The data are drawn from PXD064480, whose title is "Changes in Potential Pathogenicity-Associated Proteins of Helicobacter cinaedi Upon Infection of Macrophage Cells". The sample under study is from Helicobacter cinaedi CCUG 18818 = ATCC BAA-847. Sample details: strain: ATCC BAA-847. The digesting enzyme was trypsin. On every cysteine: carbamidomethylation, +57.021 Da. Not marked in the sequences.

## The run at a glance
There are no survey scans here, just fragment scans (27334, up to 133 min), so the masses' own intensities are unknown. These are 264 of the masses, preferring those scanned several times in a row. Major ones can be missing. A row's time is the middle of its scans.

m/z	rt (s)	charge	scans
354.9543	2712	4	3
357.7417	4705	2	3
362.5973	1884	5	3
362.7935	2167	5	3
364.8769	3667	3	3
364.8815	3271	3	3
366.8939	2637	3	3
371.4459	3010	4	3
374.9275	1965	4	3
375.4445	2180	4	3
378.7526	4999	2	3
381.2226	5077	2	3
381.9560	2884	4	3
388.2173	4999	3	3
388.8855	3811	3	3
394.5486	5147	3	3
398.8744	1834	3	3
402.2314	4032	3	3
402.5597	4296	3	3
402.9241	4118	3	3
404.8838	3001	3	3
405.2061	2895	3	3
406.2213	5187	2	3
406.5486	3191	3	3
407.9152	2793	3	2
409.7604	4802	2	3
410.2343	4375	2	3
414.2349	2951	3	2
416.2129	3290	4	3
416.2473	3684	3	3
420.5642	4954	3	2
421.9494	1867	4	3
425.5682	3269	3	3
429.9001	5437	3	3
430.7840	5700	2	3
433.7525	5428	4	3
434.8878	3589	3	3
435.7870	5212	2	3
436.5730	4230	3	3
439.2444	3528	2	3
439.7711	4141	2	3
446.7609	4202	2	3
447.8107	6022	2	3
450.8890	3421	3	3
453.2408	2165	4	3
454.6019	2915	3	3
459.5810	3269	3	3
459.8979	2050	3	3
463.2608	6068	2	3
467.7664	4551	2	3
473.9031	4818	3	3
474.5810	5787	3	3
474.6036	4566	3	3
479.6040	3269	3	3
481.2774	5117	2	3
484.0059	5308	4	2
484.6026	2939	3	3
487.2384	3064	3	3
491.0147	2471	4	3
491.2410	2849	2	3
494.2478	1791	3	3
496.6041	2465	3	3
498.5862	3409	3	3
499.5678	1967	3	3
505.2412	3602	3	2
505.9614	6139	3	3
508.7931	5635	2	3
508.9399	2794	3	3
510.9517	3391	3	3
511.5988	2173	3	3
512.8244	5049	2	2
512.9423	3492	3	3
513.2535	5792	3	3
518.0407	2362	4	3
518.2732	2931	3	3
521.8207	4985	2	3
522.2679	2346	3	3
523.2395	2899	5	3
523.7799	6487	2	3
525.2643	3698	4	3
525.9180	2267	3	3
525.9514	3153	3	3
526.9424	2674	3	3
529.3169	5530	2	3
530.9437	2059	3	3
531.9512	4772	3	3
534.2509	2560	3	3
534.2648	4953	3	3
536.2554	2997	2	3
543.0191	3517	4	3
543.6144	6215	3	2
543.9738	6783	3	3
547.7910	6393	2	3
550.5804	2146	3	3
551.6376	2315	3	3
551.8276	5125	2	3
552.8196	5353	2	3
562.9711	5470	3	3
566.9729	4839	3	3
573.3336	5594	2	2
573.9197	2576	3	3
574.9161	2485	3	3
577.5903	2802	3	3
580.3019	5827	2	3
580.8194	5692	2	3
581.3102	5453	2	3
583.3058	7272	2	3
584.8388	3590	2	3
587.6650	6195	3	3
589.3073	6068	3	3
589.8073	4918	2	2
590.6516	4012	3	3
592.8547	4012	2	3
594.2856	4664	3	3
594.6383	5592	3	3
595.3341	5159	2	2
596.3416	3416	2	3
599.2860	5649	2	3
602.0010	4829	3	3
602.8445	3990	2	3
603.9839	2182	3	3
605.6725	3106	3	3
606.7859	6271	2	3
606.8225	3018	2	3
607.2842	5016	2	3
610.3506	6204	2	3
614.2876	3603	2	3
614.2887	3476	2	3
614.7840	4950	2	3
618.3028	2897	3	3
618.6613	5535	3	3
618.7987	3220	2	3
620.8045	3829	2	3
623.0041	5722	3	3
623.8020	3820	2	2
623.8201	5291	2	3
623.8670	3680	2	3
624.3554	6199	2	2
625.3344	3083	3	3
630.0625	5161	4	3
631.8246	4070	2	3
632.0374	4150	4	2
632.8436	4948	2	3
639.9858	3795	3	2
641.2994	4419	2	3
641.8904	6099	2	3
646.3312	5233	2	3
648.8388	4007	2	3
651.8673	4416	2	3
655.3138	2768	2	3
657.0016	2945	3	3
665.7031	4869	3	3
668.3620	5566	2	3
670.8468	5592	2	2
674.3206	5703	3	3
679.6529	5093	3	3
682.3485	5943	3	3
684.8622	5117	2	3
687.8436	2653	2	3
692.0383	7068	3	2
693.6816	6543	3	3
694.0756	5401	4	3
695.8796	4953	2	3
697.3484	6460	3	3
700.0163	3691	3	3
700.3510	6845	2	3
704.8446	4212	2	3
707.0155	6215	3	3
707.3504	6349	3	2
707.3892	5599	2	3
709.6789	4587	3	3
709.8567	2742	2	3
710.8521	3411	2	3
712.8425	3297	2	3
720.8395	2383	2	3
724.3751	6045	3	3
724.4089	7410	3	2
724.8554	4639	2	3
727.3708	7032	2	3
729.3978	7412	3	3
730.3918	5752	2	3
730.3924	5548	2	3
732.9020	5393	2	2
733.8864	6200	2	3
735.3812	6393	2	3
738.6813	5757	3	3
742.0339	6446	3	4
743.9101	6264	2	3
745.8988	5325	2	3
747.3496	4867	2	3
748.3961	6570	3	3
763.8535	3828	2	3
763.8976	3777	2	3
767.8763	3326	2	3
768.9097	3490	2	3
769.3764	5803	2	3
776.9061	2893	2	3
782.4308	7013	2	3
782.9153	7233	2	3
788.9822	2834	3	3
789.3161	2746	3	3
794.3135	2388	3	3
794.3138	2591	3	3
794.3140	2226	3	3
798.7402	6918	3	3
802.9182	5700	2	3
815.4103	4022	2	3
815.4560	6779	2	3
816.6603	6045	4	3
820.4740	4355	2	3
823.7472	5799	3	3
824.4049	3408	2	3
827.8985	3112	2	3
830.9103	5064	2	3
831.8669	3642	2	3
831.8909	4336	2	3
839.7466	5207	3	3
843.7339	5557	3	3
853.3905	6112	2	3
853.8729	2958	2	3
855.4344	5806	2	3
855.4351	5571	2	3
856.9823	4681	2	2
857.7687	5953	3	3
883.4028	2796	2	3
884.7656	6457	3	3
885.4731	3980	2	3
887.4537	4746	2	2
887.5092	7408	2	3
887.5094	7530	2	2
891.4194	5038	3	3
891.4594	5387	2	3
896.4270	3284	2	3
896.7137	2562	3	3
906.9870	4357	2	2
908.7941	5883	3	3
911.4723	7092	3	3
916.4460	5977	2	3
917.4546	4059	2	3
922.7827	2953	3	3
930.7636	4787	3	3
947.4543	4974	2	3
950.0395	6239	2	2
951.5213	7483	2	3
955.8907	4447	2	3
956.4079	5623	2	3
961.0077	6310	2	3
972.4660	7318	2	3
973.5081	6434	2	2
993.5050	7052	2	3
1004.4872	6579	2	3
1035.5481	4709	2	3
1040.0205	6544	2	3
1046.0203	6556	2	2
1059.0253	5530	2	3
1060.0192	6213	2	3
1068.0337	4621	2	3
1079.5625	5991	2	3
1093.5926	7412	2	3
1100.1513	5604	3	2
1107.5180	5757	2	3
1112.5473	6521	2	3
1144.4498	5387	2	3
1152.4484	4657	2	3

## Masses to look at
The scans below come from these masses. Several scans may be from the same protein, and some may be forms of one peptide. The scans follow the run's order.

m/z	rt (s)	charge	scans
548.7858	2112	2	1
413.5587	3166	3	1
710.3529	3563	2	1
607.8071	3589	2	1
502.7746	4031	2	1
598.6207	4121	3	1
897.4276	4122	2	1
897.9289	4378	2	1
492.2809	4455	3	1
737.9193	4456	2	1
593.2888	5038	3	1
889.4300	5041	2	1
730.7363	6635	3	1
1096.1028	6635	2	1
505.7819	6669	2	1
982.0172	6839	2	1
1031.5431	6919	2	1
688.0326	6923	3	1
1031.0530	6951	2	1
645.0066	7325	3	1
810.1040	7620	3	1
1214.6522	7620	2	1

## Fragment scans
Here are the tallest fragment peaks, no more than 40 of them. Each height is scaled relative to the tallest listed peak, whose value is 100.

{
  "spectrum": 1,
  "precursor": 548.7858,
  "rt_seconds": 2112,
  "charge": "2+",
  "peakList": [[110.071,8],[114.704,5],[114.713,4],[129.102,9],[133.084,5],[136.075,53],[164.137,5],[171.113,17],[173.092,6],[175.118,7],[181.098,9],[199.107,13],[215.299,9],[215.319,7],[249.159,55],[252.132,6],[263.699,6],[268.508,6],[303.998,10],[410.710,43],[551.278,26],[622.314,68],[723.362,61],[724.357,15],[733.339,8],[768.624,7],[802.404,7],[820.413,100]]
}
Shortlist:
* IYPTASTSTR [0.99]
Protein: CzcB-like barrel-sandwich hybrid domain-containing protein (HCBAA847_0629, A0AAI8QFR2)
Fragment assignments: 175.118 [y1]; 551.278 [y5]; 622.314 [y6]; 723.362 [y7]; 820.413 [y8]; 410.710 [y8++]; 802.404 [y8-H2O]; 249.159 [a2]; 171.113 [internal PT-CO]; 173.092 [internal TA]; 181.098 [internal PT-H2O]; 199.107 [internal PT]; 136.075 [Y immonium]

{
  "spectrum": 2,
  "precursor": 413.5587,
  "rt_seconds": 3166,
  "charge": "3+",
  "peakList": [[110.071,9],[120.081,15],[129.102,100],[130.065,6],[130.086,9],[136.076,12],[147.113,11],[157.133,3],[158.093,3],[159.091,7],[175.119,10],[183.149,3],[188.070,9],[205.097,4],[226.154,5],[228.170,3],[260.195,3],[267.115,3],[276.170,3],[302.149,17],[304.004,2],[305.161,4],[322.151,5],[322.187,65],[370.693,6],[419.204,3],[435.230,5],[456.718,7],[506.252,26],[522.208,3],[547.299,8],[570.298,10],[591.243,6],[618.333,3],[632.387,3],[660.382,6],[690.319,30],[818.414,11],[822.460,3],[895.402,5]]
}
Shortlist:
* VKVGDRFDFR [0.99]
Protein: CzcB-like barrel-sandwich hybrid domain-containing protein (HCBAA847_0629, A0AAI8QFR2)
Fragment assignments: 175.119 [y1]; 322.187 [y2]; 370.693 [y5++]; 456.718 [y7++]; 506.252 [y8++]; 570.298 [y9++]; 228.170 [b2]; 158.093 [y1-NH3]; 305.161 [y2-NH3]; 419.204 [y3-H2O]; 895.402 [y7-NH3]; 120.081 [F immonium]

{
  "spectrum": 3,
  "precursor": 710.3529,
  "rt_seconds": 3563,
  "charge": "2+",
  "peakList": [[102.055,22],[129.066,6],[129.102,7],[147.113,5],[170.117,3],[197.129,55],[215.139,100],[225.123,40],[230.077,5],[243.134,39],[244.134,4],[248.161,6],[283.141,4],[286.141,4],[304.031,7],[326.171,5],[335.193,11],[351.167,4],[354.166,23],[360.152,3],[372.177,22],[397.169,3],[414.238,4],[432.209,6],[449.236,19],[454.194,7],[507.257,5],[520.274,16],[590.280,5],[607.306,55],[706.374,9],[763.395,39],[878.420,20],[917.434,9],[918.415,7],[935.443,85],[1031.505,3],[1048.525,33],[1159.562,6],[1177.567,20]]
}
Shortlist:
* EIELGDGVSANSTK [0.99]
Protein: CzcB-like barrel-sandwich hybrid domain-containing protein (HCBAA847_0629, A0AAI8QFR2)
Fragment assignments: 147.113 [y1]; 248.161 [y2]; 335.193 [y3]; 449.236 [y4]; 520.274 [y5]; 607.306 [y6]; 706.374 [y7]; 763.395 [y8]; 878.420 [y9]; 935.443 [y10]; 1048.525 [y11]; 1177.567 [y12]; 243.134 [b2]; 372.177 [b3]; 129.102 [y1-H2O]; 432.209 [y4-NH3]; 590.280 [y6-NH3]; 917.434 [y10-H2O]; 918.415 [y10-NH3]; 1031.505 [y11-NH3]; 1159.562 [y12-H2O]; 225.123 [b2-H2O]; 354.166 [b3-H2O]; 102.055 [a1]; 215.139 [a2]; 230.077 [internal GDG]; 286.141 [internal LGD]; 360.152 [internal SANS]

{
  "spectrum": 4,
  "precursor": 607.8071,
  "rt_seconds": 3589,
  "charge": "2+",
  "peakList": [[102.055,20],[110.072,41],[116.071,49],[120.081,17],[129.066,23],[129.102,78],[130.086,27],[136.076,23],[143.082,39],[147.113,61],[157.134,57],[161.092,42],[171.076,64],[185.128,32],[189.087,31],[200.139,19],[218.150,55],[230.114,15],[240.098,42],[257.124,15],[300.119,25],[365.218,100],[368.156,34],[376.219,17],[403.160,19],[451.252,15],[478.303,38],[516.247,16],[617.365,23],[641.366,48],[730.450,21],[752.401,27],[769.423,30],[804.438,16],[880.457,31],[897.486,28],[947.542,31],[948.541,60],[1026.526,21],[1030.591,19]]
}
Shortlist:
* STEQQYIFAK [0.99]
Protein: CzcB-like barrel-sandwich hybrid domain-containing protein (HCBAA847_0629, A0AAI8QFR2)
Fragment assignments: 147.113 [y1]; 218.150 [y2]; 365.218 [y3]; 478.303 [y4]; 641.366 [y5]; 769.423 [y6]; 897.486 [y7]; 1026.526 [y8]; 189.087 [b2]; 129.102 [y1-H2O]; 130.086 [y1-NH3]; 200.139 [y2-H2O]; 752.401 [y6-NH3]; 880.457 [y7-NH3]; 171.076 [b2-H2O]; 300.119 [b3-H2O]; 161.092 [a2]; 257.124 [internal QQ]; 102.055 [E immonium]; 120.081 [F immonium]; 136.076 [Y immonium]

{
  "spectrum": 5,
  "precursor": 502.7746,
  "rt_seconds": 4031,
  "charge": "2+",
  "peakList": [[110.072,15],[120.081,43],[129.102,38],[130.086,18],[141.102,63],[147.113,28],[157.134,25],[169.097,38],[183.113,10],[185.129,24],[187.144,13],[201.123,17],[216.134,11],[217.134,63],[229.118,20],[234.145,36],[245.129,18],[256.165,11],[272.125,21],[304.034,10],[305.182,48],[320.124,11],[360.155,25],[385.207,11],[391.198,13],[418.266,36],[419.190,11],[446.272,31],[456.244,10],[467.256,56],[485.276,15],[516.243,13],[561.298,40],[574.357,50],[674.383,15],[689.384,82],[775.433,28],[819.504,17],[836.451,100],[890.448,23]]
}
Shortlist:
* APFDGVIASK [0.99]
Protein: CzcB-like barrel-sandwich hybrid domain-containing protein (HCBAA847_0629, A0AAI8QFR2)
Fragment assignments: 147.113 [y1]; 234.145 [y2]; 305.182 [y3]; 418.266 [y4]; 574.357 [y6]; 689.384 [y7]; 836.451 [y8]; 467.256 [y9++]; 169.097 [b2]; 129.102 [y1-H2O]; 130.086 [y1-NH3]; 216.134 [y2-H2O]; 141.102 [a2]; 157.134 [internal IA-CO]; 185.129 [internal IA]; 217.134 [internal PF-CO]; 245.129 [internal PF]; 272.125 [internal DGV]; 320.124 [internal FDG]; 360.155 [internal PFD]; 385.207 [internal DGVI]; 419.190 [internal FDGV]; 516.243 [internal PFDGV]; 120.081 [F immonium]

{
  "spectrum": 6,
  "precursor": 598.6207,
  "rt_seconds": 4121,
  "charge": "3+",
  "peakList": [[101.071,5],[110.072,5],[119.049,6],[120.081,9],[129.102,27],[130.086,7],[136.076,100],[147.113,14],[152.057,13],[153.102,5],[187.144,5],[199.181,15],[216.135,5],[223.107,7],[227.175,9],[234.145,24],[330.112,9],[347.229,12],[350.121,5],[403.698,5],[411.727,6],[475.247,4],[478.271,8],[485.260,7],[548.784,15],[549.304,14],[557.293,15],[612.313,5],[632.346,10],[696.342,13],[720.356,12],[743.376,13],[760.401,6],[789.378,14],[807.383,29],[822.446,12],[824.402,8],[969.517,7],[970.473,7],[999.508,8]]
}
Shortlist:
* KLEADYSYQM[Oxidation]AMLSK [0.99]
Protein: CzcB-like barrel-sandwich hybrid domain-containing protein (HCBAA847_0629, A0AAI8QFR2)
Fragment assignments: 147.113 [y1]; 234.145 [y2]; 347.229 [y3]; 478.271 [y4]; 549.304 [y5]; 696.342 [y6]; 824.402 [y7]; 557.293 [b5]; 720.356 [b6]; 807.383 [b7]; 129.102 [y1-H2O]; 130.086 [y1-NH3]; 216.135 [y2-H2O]; 632.346 [y6-CH4SO]; 760.401 [y7-CH4SO]; 403.698 [y7-H2O++]; 789.378 [b7-H2O]; 350.121 [internal M[Oxidation]AM]; 101.071 [Q immonium]; 136.076 [Y immonium]

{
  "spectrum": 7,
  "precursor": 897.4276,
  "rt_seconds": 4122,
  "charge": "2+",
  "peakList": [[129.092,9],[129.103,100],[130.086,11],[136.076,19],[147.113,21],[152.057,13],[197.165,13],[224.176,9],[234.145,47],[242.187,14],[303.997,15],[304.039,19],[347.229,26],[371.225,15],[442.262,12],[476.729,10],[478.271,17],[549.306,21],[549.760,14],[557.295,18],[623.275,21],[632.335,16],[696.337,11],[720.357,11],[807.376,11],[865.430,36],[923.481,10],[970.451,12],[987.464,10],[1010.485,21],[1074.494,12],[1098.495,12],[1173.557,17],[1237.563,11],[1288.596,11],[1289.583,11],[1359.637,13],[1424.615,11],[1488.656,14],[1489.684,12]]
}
Same neutral mass as scan 6, in a different charge state and at about the same time. The peaks in common include scan 6's b6, b7, y1, y2, y3, y4, y5 and y6.
Shortlist:
* KLEADYSYQM[Oxidation]AMLSK [0.99]
Protein: CzcB-like barrel-sandwich hybrid domain-containing protein (HCBAA847_0629, A0AAI8QFR2)
Fragment assignments: 147.113 [y1]; 234.145 [y2]; 347.229 [y3]; 478.271 [y4]; 549.306 [y5]; 696.337 [y6]; 987.464 [y8]; 1074.494 [y9]; 1237.563 [y10]; 242.187 [b2]; 371.225 [b3]; 442.262 [b4]; 557.295 [b5]; 720.357 [b6]; 807.376 [b7]; 970.451 [b8]; 1098.495 [b9]; 549.760 [b9++]; 623.275 [b10++]; 129.103 [y1-H2O]; 130.086 [y1-NH3]; 1173.557 [y10-CH4SO]; 224.176 [b2-H2O]; 476.729 [b8-H2O++]; 865.430 [prec-CH4SO++]; 136.076 [Y immonium]

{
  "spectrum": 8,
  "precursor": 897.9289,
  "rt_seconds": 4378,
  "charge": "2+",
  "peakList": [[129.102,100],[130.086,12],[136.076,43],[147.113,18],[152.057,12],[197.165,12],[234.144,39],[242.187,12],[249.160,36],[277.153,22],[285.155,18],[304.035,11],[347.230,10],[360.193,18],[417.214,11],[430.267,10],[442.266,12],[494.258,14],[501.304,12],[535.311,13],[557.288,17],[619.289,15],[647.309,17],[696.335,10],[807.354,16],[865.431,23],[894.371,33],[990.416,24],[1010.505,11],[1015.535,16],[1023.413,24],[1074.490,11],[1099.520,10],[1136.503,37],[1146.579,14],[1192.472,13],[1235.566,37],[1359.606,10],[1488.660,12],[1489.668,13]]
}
Shortlist:
* KLEADYSYQMAM[Oxidation]LSK via the M+1 peak [0.75]
* KLEADYSYQM[Oxidation]AMLSK via the M+1 peak [0.25]
Too few site-determining ions to place the modification firmly.
Protein: CzcB-like barrel-sandwich hybrid domain-containing protein (HCBAA847_0629, A0AAI8QFR2)
Fragment assignments for the leading candidate: 147.113 [y1]; 234.144 [y2]; 347.230 [y3]; 494.258 [y4]; 696.335 [y6]; 1074.490 [y9]; 619.289 [y10++]; 242.187 [b2]; 442.266 [b4]; 557.288 [b5]; 129.102 [y1-H2O]; 130.086 [y1-NH3]; 430.267 [y4-CH4SO]; 501.304 [y5-CH4SO]; 1488.660 [y13-CH4SO]; 865.431 [prec-CH4SO++]; 136.076 [Y immonium]; 1489.668 [y13-CH4SO iso1]

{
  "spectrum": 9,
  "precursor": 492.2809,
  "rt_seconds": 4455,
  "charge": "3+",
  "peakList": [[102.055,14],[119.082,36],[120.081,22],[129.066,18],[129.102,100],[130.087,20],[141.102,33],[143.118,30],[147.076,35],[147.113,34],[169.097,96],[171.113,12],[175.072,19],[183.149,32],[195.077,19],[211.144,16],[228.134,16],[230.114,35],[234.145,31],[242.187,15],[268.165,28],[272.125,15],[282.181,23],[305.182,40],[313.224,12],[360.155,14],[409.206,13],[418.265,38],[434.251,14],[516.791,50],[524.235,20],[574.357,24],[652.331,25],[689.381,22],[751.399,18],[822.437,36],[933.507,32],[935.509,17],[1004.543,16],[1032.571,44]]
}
Relative to scan 5, this peptide measures about 470.29 Da heavier. Recurring here: that scan's y1, y2, y3, y4, y6 and y7.
Shortlist:
* TQLKAPFDGVIASK [0.99]
Protein: CzcB-like barrel-sandwich hybrid domain-containing protein (HCBAA847_0629, A0AAI8QFR2)
Fragment assignments: 147.113 [y1]; 234.145 [y2]; 305.182 [y3]; 418.265 [y4]; 574.357 [y6]; 689.381 [y7]; 933.507 [y9]; 1004.543 [y10]; 230.114 [b2]; 129.102 [y1-H2O]; 130.087 [y1-NH3]; 313.224 [internal LKA]; 360.155 [internal PFD]; 120.081 [F immonium]
Another precursor seems to contribute: SSPAVPIAVKDFDK/3 at m/z 491.94, with 175.072 [b2]; 272.125 [b3]; 409.206 [y3]; 524.235 [y4]; 652.331 [y5]; 751.399 [y6]; 822.437 [y7]; 1032.571 [y9]

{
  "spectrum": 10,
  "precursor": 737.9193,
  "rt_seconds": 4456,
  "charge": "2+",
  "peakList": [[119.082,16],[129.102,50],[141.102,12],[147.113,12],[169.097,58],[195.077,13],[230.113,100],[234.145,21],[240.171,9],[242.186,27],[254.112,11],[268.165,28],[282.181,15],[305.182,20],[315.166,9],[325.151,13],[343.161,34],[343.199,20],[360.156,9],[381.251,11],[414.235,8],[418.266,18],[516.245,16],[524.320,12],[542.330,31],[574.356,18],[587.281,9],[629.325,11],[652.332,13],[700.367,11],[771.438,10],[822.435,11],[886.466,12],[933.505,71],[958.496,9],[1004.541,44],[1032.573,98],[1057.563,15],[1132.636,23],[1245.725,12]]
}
Same neutral mass as scan 9, in a different charge state and at about the same time. The peaks in common include scan 9's b2, y1, y2, y3, y4, y6, y9 and y10.
Shortlist:
* TQLKAPFDGVIASK [0.99]
Protein: CzcB-like barrel-sandwich hybrid domain-containing protein (HCBAA847_0629, A0AAI8QFR2)
Fragment assignments: 147.113 [y1]; 234.145 [y2]; 305.182 [y3]; 418.266 [y4]; 574.356 [y6]; 933.505 [y9]; 1004.541 [y10]; 1132.636 [y11]; 1245.725 [y12]; 230.113 [b2]; 343.199 [b3]; 542.330 [b5]; 958.496 [b9]; 1057.563 [b10]; 129.102 [y1-H2O]; 524.320 [b5-H2O]; 141.102 [internal AP-CO]; 169.097 [internal AP]; 242.186 [internal LK]; 360.156 [internal PFD]; 516.245 [internal PFDGV]; 629.325 [internal PFDGVI]
Another precursor seems to contribute: SSPAVPIAVKDFDK/2 at m/z 737.40, with 343.161 [b4]; 652.332 [y5]; 822.435 [y7]; 1032.573 [y9]

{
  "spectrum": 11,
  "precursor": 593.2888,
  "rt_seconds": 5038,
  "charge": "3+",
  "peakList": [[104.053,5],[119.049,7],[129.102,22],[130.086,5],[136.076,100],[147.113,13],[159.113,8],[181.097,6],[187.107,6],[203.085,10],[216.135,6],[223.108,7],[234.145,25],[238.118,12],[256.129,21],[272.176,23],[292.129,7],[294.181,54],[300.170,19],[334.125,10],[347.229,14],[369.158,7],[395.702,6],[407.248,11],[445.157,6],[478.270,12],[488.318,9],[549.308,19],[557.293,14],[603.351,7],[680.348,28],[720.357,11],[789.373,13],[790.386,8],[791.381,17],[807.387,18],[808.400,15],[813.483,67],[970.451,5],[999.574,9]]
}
Relative to scan 6, this peptide measures about 16.00 Da lighter. Recurring here: scan 6's b5, b6, b7, y1, y2, y3, y4 and y5. Shifted by that mass: scan 6's y6 to 680.348, y7 to 808.400.
Shortlist:
* KLEADYSYQMAMLSK [0.99]
Protein: CzcB-like barrel-sandwich hybrid domain-containing protein (HCBAA847_0629, A0AAI8QFR2)
Fragment assignments: 147.113 [y1]; 234.145 [y2]; 347.229 [y3]; 478.270 [y4]; 549.308 [y5]; 680.348 [y6]; 808.400 [y7]; 557.293 [b5]; 720.357 [b6]; 807.387 [b7]; 970.451 [b8]; 129.102 [y1-H2O]; 130.086 [y1-NH3]; 216.135 [y2-H2O]; 791.381 [y7-NH3]; 395.702 [y7-H2O++]; 789.373 [b7-H2O]; 203.085 [internal MA]; 292.129 [internal YQ]; 334.125 [internal MAM]; 104.053 [M immonium]; 136.076 [Y immonium]

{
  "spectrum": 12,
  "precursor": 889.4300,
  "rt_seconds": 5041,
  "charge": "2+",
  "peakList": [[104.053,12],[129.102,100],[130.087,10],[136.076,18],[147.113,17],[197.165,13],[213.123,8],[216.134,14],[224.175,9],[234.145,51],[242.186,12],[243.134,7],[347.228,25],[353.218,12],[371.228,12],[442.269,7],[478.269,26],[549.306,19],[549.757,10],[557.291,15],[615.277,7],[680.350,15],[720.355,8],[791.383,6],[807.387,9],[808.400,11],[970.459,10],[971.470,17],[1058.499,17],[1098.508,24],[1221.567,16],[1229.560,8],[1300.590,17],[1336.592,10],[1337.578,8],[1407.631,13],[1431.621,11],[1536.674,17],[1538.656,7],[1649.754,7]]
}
Same neutral mass as scan 11, at another charge and at about the same time. Shared peaks include scan 11's b8, y1, y2, y3, y4, y5, y6 and y7.
Shortlist:
* KLEADYSYQMAMLSK [0.99]
Protein: CzcB-like barrel-sandwich hybrid domain-containing protein (HCBAA847_0629, A0AAI8QFR2)
Fragment assignments: 147.113 [y1]; 234.145 [y2]; 347.228 [y3]; 478.269 [y4]; 549.306 [y5]; 680.350 [y6]; 808.400 [y7]; 971.470 [y8]; 1058.499 [y9]; 1221.567 [y10]; 1336.592 [y11]; 1407.631 [y12]; 1536.674 [y13]; 1649.754 [y14]; 242.186 [b2]; 371.228 [b3]; 442.269 [b4]; 557.291 [b5]; 720.355 [b6]; 807.387 [b7]; 970.459 [b8]; 1098.508 [b9]; 549.757 [b9++]; 1229.560 [b10]; 615.277 [b10++]; 1300.590 [b11]; 1431.621 [b12]; 129.102 [y1-H2O]; 130.087 [y1-NH3]; 216.134 [y2-H2O]; 791.383 [y7-NH3]; 224.175 [b2-H2O]; 353.218 [b3-H2O]; 243.134 [internal LE]; 104.053 [M immonium]; 136.076 [Y immonium]

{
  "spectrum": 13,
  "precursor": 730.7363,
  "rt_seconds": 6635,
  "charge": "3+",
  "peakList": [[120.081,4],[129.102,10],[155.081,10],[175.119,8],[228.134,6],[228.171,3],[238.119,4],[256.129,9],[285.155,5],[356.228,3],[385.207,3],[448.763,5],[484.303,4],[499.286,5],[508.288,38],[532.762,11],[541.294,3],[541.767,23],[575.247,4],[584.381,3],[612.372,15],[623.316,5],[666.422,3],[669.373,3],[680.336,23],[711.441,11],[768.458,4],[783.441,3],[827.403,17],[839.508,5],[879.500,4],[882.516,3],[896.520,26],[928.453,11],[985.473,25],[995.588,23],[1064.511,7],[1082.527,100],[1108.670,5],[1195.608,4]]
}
Shortlist:
* VKAEAIVQGVIPGTFGDGYIR [0.99]
Protein: CzcB-like barrel-sandwich hybrid domain-containing protein (HCBAA847_0629, A0AAI8QFR2)
Fragment assignments: 175.119 [y1]; 508.288 [y4]; 623.316 [y5]; 680.336 [y6]; 827.403 [y7]; 928.453 [y8]; 985.473 [y9]; 1082.527 [y10]; 541.767 [y10++]; 1195.608 [y11]; 228.171 [b2]; 499.286 [b5]; 612.372 [b6]; 711.441 [b7]; 896.520 [b9]; 448.763 [b9++]; 995.588 [b10]; 1108.670 [b11]; 1064.511 [y10-H2O]; 532.762 [y10-H2O++]; 879.500 [b9-NH3]; 155.081 [internal PG]; 228.134 [internal VQ]; 238.119 [internal PGT-H2O]; 256.129 [internal PGT]; 285.155 [internal VQG]; 385.207 [internal AEAI]; 575.247 [internal PGTFGD]; 120.081 [F immonium]

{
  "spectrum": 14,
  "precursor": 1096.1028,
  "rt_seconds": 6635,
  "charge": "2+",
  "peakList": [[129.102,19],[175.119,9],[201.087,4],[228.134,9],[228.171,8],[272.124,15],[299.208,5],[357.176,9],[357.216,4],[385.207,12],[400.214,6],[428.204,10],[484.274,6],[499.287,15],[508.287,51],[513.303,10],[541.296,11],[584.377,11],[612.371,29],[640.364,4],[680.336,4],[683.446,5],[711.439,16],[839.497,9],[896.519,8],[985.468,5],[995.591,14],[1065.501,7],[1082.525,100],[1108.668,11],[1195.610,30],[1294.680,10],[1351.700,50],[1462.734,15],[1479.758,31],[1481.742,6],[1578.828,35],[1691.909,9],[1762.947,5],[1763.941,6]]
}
Shortlist:
* VKAEAIVQGVIPGTFGDGYIR via the M+1 peak [0.99]
Protein: CzcB-like barrel-sandwich hybrid domain-containing protein (HCBAA847_0629, A0AAI8QFR2)
Fragment assignments: 175.119 [y1]; 508.287 [y4]; 680.336 [y6]; 985.468 [y9]; 1082.525 [y10]; 1195.610 [y11]; 1294.680 [y12]; 1351.700 [y13]; 1479.758 [y14]; 1578.828 [y15]; 1691.909 [y16]; 1762.947 [y17]; 228.171 [b2]; 299.208 [b3]; 499.287 [b5]; 612.371 [b6]; 711.439 [b7]; 839.497 [b8]; 896.519 [b9]; 995.591 [b10]; 1108.668 [b11]; 1065.501 [y10-NH3]; 1462.734 [y14-NH3]; 584.377 [a6]; 683.446 [a7]; 201.087 [internal AE]; 228.134 [internal VQ]; 272.124 [internal AEA]; 385.207 [internal AEAI]; 1763.941 [y17 iso1]

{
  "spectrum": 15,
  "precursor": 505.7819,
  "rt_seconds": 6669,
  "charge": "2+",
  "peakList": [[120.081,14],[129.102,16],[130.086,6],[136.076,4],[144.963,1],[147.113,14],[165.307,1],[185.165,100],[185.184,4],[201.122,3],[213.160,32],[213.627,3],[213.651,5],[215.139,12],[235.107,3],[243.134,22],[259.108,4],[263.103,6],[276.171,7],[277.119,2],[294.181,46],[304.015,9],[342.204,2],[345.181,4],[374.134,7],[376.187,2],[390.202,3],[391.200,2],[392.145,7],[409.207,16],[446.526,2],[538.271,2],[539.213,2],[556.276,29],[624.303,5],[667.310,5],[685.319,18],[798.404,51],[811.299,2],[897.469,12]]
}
Shortlist:
* LVLEFDFK [0.99]
Protein: CzcB-like barrel-sandwich hybrid domain-containing protein (HCBAA847_0629, A0AAI8QFR2)
Fragment assignments: 147.113 [y1]; 294.181 [y2]; 409.207 [y3]; 556.276 [y4]; 685.319 [y5]; 798.404 [y6]; 897.469 [y7]; 213.160 [b2]; 129.102 [y1-H2O]; 130.086 [y1-NH3]; 276.171 [y2-H2O]; 391.200 [y3-H2O]; 538.271 [y4-H2O]; 667.310 [y5-H2O]; 185.165 [a2]; 215.139 [internal LE-CO]; 235.107 [internal FD-CO]; 243.134 [internal LE]; 259.108 [internal EF-H2O]; 263.103 [internal FD]; 277.119 [internal EF]; 342.204 [internal VLE]; 374.134 [internal EFD-H2O]; 390.202 [internal LEF]; 392.145 [internal EFD]; 539.213 [internal EFDF]; 120.081 [F immonium]

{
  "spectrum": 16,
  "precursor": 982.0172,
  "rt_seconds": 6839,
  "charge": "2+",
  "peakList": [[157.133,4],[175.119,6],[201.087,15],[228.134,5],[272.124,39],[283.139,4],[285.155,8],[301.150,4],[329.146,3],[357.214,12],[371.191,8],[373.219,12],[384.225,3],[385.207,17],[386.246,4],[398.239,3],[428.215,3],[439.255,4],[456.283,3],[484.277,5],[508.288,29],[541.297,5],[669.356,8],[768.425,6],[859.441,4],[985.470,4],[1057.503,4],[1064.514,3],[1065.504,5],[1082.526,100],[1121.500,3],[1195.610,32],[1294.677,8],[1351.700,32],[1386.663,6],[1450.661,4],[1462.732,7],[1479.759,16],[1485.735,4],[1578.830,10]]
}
Against scan 13, the neutral mass is about 227.17 Da lighter. Recurring here: scan 13's y1, y4, y9, y10 and y11. Shifted by that mass: scan 13's b5 to 272.124 (b3 here), b6 to 385.207 (b4 here), b7 to 484.277 (b5 here), b9 to 669.356 (b7 here), b10 to 768.425 (b8 here).
Shortlist:
* AEAIVQGVIPGTFGDGYIR [0.99]
Protein: CzcB-like barrel-sandwich hybrid domain-containing protein (HCBAA847_0629, A0AAI8QFR2)
Fragment assignments: 175.119 [y1]; 508.288 [y4]; 985.470 [y9]; 1082.526 [y10]; 1195.610 [y11]; 1294.677 [y12]; 1351.700 [y13]; 1479.759 [y14]; 1578.830 [y15]; 201.087 [b2]; 272.124 [b3]; 385.207 [b4]; 484.277 [b5]; 669.356 [b7]; 768.425 [b8]; 1064.514 [y10-H2O]; 1065.504 [y10-NH3]; 1462.732 [y14-NH3]; 357.214 [a4]; 456.283 [a5]; 228.134 [internal VQ]; 285.155 [internal VQG]; 384.225 [internal VQGV]; 398.239 [internal IVQG]
Another precursor seems to contribute: VGGSIVDTIM[Oxidation]DSWNVPTR/2 at m/z 981.99, with 301.150 [b4]; 373.219 [y3]; 859.441 [y7]; 1121.500 [y9]; 1450.661 [y12]

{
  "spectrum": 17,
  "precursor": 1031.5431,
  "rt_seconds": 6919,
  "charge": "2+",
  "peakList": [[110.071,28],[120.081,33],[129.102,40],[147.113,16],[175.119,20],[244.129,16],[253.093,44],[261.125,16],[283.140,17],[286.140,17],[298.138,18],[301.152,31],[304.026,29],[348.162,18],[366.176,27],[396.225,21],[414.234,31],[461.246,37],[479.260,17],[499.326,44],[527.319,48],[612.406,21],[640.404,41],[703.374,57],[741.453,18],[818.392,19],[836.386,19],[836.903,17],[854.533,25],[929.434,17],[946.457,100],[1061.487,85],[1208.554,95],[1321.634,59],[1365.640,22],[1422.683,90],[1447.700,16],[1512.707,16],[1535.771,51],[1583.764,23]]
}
Shortlist:
* KGDLLLTLFN[Deamidated]QDIESQAR [0.99]
Protein: CzcB-like barrel-sandwich hybrid domain-containing protein (HCBAA847_0629, A0AAI8QFR2)
Fragment assignments: 175.119 [y1]; 461.246 [y4]; 703.374 [y6]; 818.392 [y7]; 946.457 [y8]; 1061.487 [y9]; 1208.554 [y10]; 1321.634 [y11]; 1422.683 [y12]; 1535.771 [y13]; 301.152 [b3]; 414.234 [b4]; 527.319 [b5]; 640.404 [b6]; 741.453 [b7]; 854.533 [b8]; 929.434 [y8-NH3]; 283.140 [b3-H2O]; 396.225 [b4-H2O]; 499.326 [a5]; 612.406 [a6]; 286.140 [internal GDL]; 120.081 [F immonium]

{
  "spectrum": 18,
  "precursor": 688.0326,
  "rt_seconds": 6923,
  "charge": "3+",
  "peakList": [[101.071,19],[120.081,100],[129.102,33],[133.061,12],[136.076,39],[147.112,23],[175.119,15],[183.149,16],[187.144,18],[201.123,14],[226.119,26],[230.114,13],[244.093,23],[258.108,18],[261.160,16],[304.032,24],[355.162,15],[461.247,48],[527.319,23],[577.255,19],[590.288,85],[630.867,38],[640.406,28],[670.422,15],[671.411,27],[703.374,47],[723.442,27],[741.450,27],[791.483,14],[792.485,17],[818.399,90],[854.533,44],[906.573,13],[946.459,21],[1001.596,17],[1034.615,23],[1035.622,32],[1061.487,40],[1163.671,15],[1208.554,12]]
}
Same neutral mass as scan 17, at another charge and at about the same time. Recurring here: that scan's b8, y1, y4, y6, y7, y8, y9 and y10.
Shortlist:
* KGDLLLTLFN[Deamidated]QDIESQAR [0.99]
Protein: CzcB-like barrel-sandwich hybrid domain-containing protein (HCBAA847_0629, A0AAI8QFR2)
Fragment assignments: 175.119 [y1]; 461.247 [y4]; 590.288 [y5]; 703.374 [y6]; 818.399 [y7]; 946.459 [y8]; 1061.487 [y9]; 1208.554 [y10]; 527.319 [b5]; 640.406 [b6]; 741.450 [b7]; 854.533 [b8]; 1001.596 [b9]; 723.442 [b7-H2O]; 244.093 [internal N[Deamidated]Q]; 261.160 [internal LF]; 101.071 [Q immonium]; 120.081 [F immonium]

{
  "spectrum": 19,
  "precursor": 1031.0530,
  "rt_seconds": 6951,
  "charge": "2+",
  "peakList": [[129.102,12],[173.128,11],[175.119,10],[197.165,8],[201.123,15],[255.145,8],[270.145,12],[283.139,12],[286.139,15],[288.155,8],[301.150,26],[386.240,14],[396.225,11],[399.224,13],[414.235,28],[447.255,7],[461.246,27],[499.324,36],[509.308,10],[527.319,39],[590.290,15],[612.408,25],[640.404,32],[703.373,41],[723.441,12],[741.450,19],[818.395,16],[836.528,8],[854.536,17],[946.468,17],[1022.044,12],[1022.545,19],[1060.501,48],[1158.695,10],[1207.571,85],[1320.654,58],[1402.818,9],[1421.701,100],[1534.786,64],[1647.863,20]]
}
Relative to scan 17, this peptide measures about 0.98 Da lighter. Recurring here: scan 17's b5, b6, b7, b8, y1, y4, y6 and y7. Moved by the same mass: scan 17's y9 to 1060.501, y10 to 1207.571, y11 to 1320.654, y12 to 1421.701, y13 to 1534.786.
Shortlist:
* KGDLLLTLFNQDIESQAR [0.99]
Protein: CzcB-like barrel-sandwich hybrid domain-containing protein (HCBAA847_0629, A0AAI8QFR2)
Fragment assignments: 175.119 [y1]; 461.246 [y4]; 590.290 [y5]; 703.373 [y6]; 818.395 [y7]; 1060.501 [y9]; 1207.571 [y10]; 1320.654 [y11]; 1421.701 [y12]; 1534.786 [y13]; 1647.863 [y14]; 301.150 [b3]; 414.235 [b4]; 527.319 [b5]; 640.404 [b6]; 741.450 [b7]; 854.536 [b8]; 283.139 [b3-H2O]; 396.225 [b4-H2O]; 509.308 [b5-H2O]; 723.441 [b7-H2O]; 836.528 [b8-H2O]; 386.240 [a4]; 499.324 [a5]; 612.408 [a6]; 1022.044 [prec-H2O++]; 1022.545 [prec-NH3++]; 286.139 [internal GDL]; 399.224 [internal GDLL]

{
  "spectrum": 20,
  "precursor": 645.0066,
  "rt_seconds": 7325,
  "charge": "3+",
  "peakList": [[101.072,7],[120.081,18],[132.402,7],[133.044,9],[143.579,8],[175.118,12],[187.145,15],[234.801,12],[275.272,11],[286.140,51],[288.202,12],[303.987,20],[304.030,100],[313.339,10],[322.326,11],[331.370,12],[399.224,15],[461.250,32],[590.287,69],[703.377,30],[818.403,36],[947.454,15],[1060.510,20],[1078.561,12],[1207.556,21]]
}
Relative to scan 19, this peptide measures about 128.09 Da lighter. The peaks in common include scan 19's y1, y4, y5, y6, y7, y9 and y10. Shifted by that mass: that scan's b4 to 286.140 (b3 here), b5 to 399.224 (b4 here).
Shortlist:
* GDLLLTLFNQDIESQAR [0.99]
Protein: CzcB-like barrel-sandwich hybrid domain-containing protein (HCBAA847_0629, A0AAI8QFR2)
Fragment assignments: 175.118 [y1]; 461.250 [y4]; 590.287 [y5]; 703.377 [y6]; 818.403 [y7]; 1060.510 [y9]; 1207.556 [y10]; 286.140 [b3]; 399.224 [b4]; 101.072 [Q immonium]; 120.081 [F immonium]

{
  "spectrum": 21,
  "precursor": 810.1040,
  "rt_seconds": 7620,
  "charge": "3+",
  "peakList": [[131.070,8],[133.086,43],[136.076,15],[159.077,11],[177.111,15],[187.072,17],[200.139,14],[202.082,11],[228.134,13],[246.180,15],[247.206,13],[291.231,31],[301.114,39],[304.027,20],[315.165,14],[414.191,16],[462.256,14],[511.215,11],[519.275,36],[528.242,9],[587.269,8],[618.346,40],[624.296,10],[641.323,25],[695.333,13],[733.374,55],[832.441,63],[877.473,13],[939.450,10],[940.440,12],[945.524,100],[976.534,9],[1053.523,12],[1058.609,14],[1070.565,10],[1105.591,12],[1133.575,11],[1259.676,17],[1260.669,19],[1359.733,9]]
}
Shortlist:
* DANLNLATSGIVSNILVDVGSEVK [0.99]
Protein: CzcB-like barrel-sandwich hybrid domain-containing protein (HCBAA847_0629, A0AAI8QFR2)
Fragment assignments: 246.180 [y2]; 462.256 [y4]; 519.275 [y5]; 618.346 [y6]; 733.374 [y7]; 832.441 [y8]; 945.524 [y9]; 1058.609 [y10]; 1259.676 [y12]; 187.072 [b2]; 301.114 [b3]; 528.242 [b5]; 641.323 [b6]; 511.215 [b5-NH3]; 624.296 [b6-NH3]; 695.333 [b7-NH3]; 939.450 [b10-H2O]; 940.440 [b10-NH3]; 1053.523 [b11-NH3]; 159.077 [a2]; 200.139 [internal NL-CO]; 202.082 [internal SN]; 228.134 [internal NL]; 315.165 [internal SNI]

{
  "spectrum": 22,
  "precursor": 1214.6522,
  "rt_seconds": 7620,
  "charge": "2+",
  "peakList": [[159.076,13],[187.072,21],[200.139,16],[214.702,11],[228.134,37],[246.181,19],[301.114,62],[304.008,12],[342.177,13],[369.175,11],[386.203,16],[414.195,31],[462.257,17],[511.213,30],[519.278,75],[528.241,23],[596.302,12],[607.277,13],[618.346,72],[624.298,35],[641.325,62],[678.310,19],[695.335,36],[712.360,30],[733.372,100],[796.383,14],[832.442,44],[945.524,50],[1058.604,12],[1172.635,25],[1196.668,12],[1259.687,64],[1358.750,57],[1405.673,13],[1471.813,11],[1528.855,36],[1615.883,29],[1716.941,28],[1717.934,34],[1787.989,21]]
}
The same neutral mass as scan 21, at another charge and at about the same time. Shared peaks include that scan's y4, y5, y6, y7, y8, y9, y10 and y12.
Shortlist:
* DANLNLATSGIVSNILVDVGSEVK [0.99]
Protein: CzcB-like barrel-sandwich hybrid domain-containing protein (HCBAA847_0629, A0AAI8QFR2)
Fragment assignments: 246.181 [y2]; 462.257 [y4]; 519.278 [y5]; 618.346 [y6]; 733.372 [y7]; 832.442 [y8]; 945.524 [y9]; 1058.604 [y10]; 1259.687 [y12]; 1358.750 [y13]; 1528.855 [y15]; 1615.883 [y16]; 1716.941 [y17]; 1787.989 [y18]; 187.072 [b2]; 301.114 [b3]; 414.195 [b4]; 528.241 [b5]; 641.325 [b6]; 712.360 [b7]; 511.213 [b5-NH3]; 624.298 [b6-NH3]; 695.335 [b7-NH3]; 796.383 [b8-NH3]; 159.076 [a2]; 386.203 [a4]; 200.139 [internal NL-CO]; 228.134 [internal NL]; 342.177 [internal NLN]; 1717.934 [y17 iso1]

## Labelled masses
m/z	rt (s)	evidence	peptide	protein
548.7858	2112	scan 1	IYPTASTSTR	CzcB-like barrel-sandwich hybrid domain-containing protein (A0AAI8QFR2)
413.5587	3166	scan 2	VKVGDRFDFR	CzcB-like barrel-sandwich hybrid domain-containing protein (A0AAI8QFR2)
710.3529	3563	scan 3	EIELGDGVSANSTK	CzcB-like barrel-sandwich hybrid domain-containing protein (A0AAI8QFR2)
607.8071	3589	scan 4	STEQQYIFAK	CzcB-like barrel-sandwich hybrid domain-containing protein (A0AAI8QFR2)
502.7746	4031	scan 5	APFDGVIASK	CzcB-like barrel-sandwich hybrid domain-containing protein (A0AAI8QFR2)
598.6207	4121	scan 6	KLEADYSYQM[Oxidation]AMLSK	CzcB-like barrel-sandwich hybrid domain-containing protein (A0AAI8QFR2)
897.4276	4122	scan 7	KLEADYSYQM[Oxidation]AMLSK	CzcB-like barrel-sandwich hybrid domain-containing protein (A0AAI8QFR2)
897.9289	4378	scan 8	KLEADYSYQMAM[Oxidation]LSK via the M+1 peak (site uncertain)	CzcB-like barrel-sandwich hybrid domain-containing protein (A0AAI8QFR2)
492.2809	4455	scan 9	TQLKAPFDGVIASK	CzcB-like barrel-sandwich hybrid domain-containing protein (A0AAI8QFR2)
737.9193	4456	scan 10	TQLKAPFDGVIASK	CzcB-like barrel-sandwich hybrid domain-containing protein (A0AAI8QFR2)
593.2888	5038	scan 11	KLEADYSYQMAMLSK	CzcB-like barrel-sandwich hybrid domain-containing protein (A0AAI8QFR2)
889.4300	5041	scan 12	KLEADYSYQMAMLSK	CzcB-like barrel-sandwich hybrid domain-containing protein (A0AAI8QFR2)
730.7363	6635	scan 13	VKAEAIVQGVIPGTFGDGYIR	CzcB-like barrel-sandwich hybrid domain-containing protein (A0AAI8QFR2)
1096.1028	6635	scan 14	VKAEAIVQGVIPGTFGDGYIR via the M+1 peak	CzcB-like barrel-sandwich hybrid domain-containing protein (A0AAI8QFR2)
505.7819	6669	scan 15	LVLEFDFK	CzcB-like barrel-sandwich hybrid domain-containing protein (A0AAI8QFR2)
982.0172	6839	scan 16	AEAIVQGVIPGTFGDGYIR	CzcB-like barrel-sandwich hybrid domain-containing protein (A0AAI8QFR2)
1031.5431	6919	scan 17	KGDLLLTLFN[Deamidated]QDIESQAR	CzcB-like barrel-sandwich hybrid domain-containing protein (A0AAI8QFR2)
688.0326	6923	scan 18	KGDLLLTLFN[Deamidated]QDIESQAR	CzcB-like barrel-sandwich hybrid domain-containing protein (A0AAI8QFR2)
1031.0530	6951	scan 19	KGDLLLTLFNQDIESQAR	CzcB-like barrel-sandwich hybrid domain-containing protein (A0AAI8QFR2)
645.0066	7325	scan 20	GDLLLTLFNQDIESQAR	CzcB-like barrel-sandwich hybrid domain-containing protein (A0AAI8QFR2)
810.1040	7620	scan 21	DANLNLATSGIVSNILVDVGSEVK	CzcB-like barrel-sandwich hybrid domain-containing protein (A0AAI8QFR2)
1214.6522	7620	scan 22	DANLNLATSGIVSNILVDVGSEVK	CzcB-like barrel-sandwich hybrid domain-containing protein (A0AAI8QFR2)

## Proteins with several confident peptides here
- Scans 1, 2, 3, 4, 5, 6, 7, 8, 9, 10, 11, 12, 13, 14, 15, 16, 17, 18, 19, 20, 21 and 22: 13 peptides of CzcB-like barrel-sandwich hybrid domain-containing protein (HCBAA847_0629, A0AAI8QFR2). These scans cover residues 32-83, 110-152, 163-170, 175-184, 199-208 and 210-230 of its 232 residues.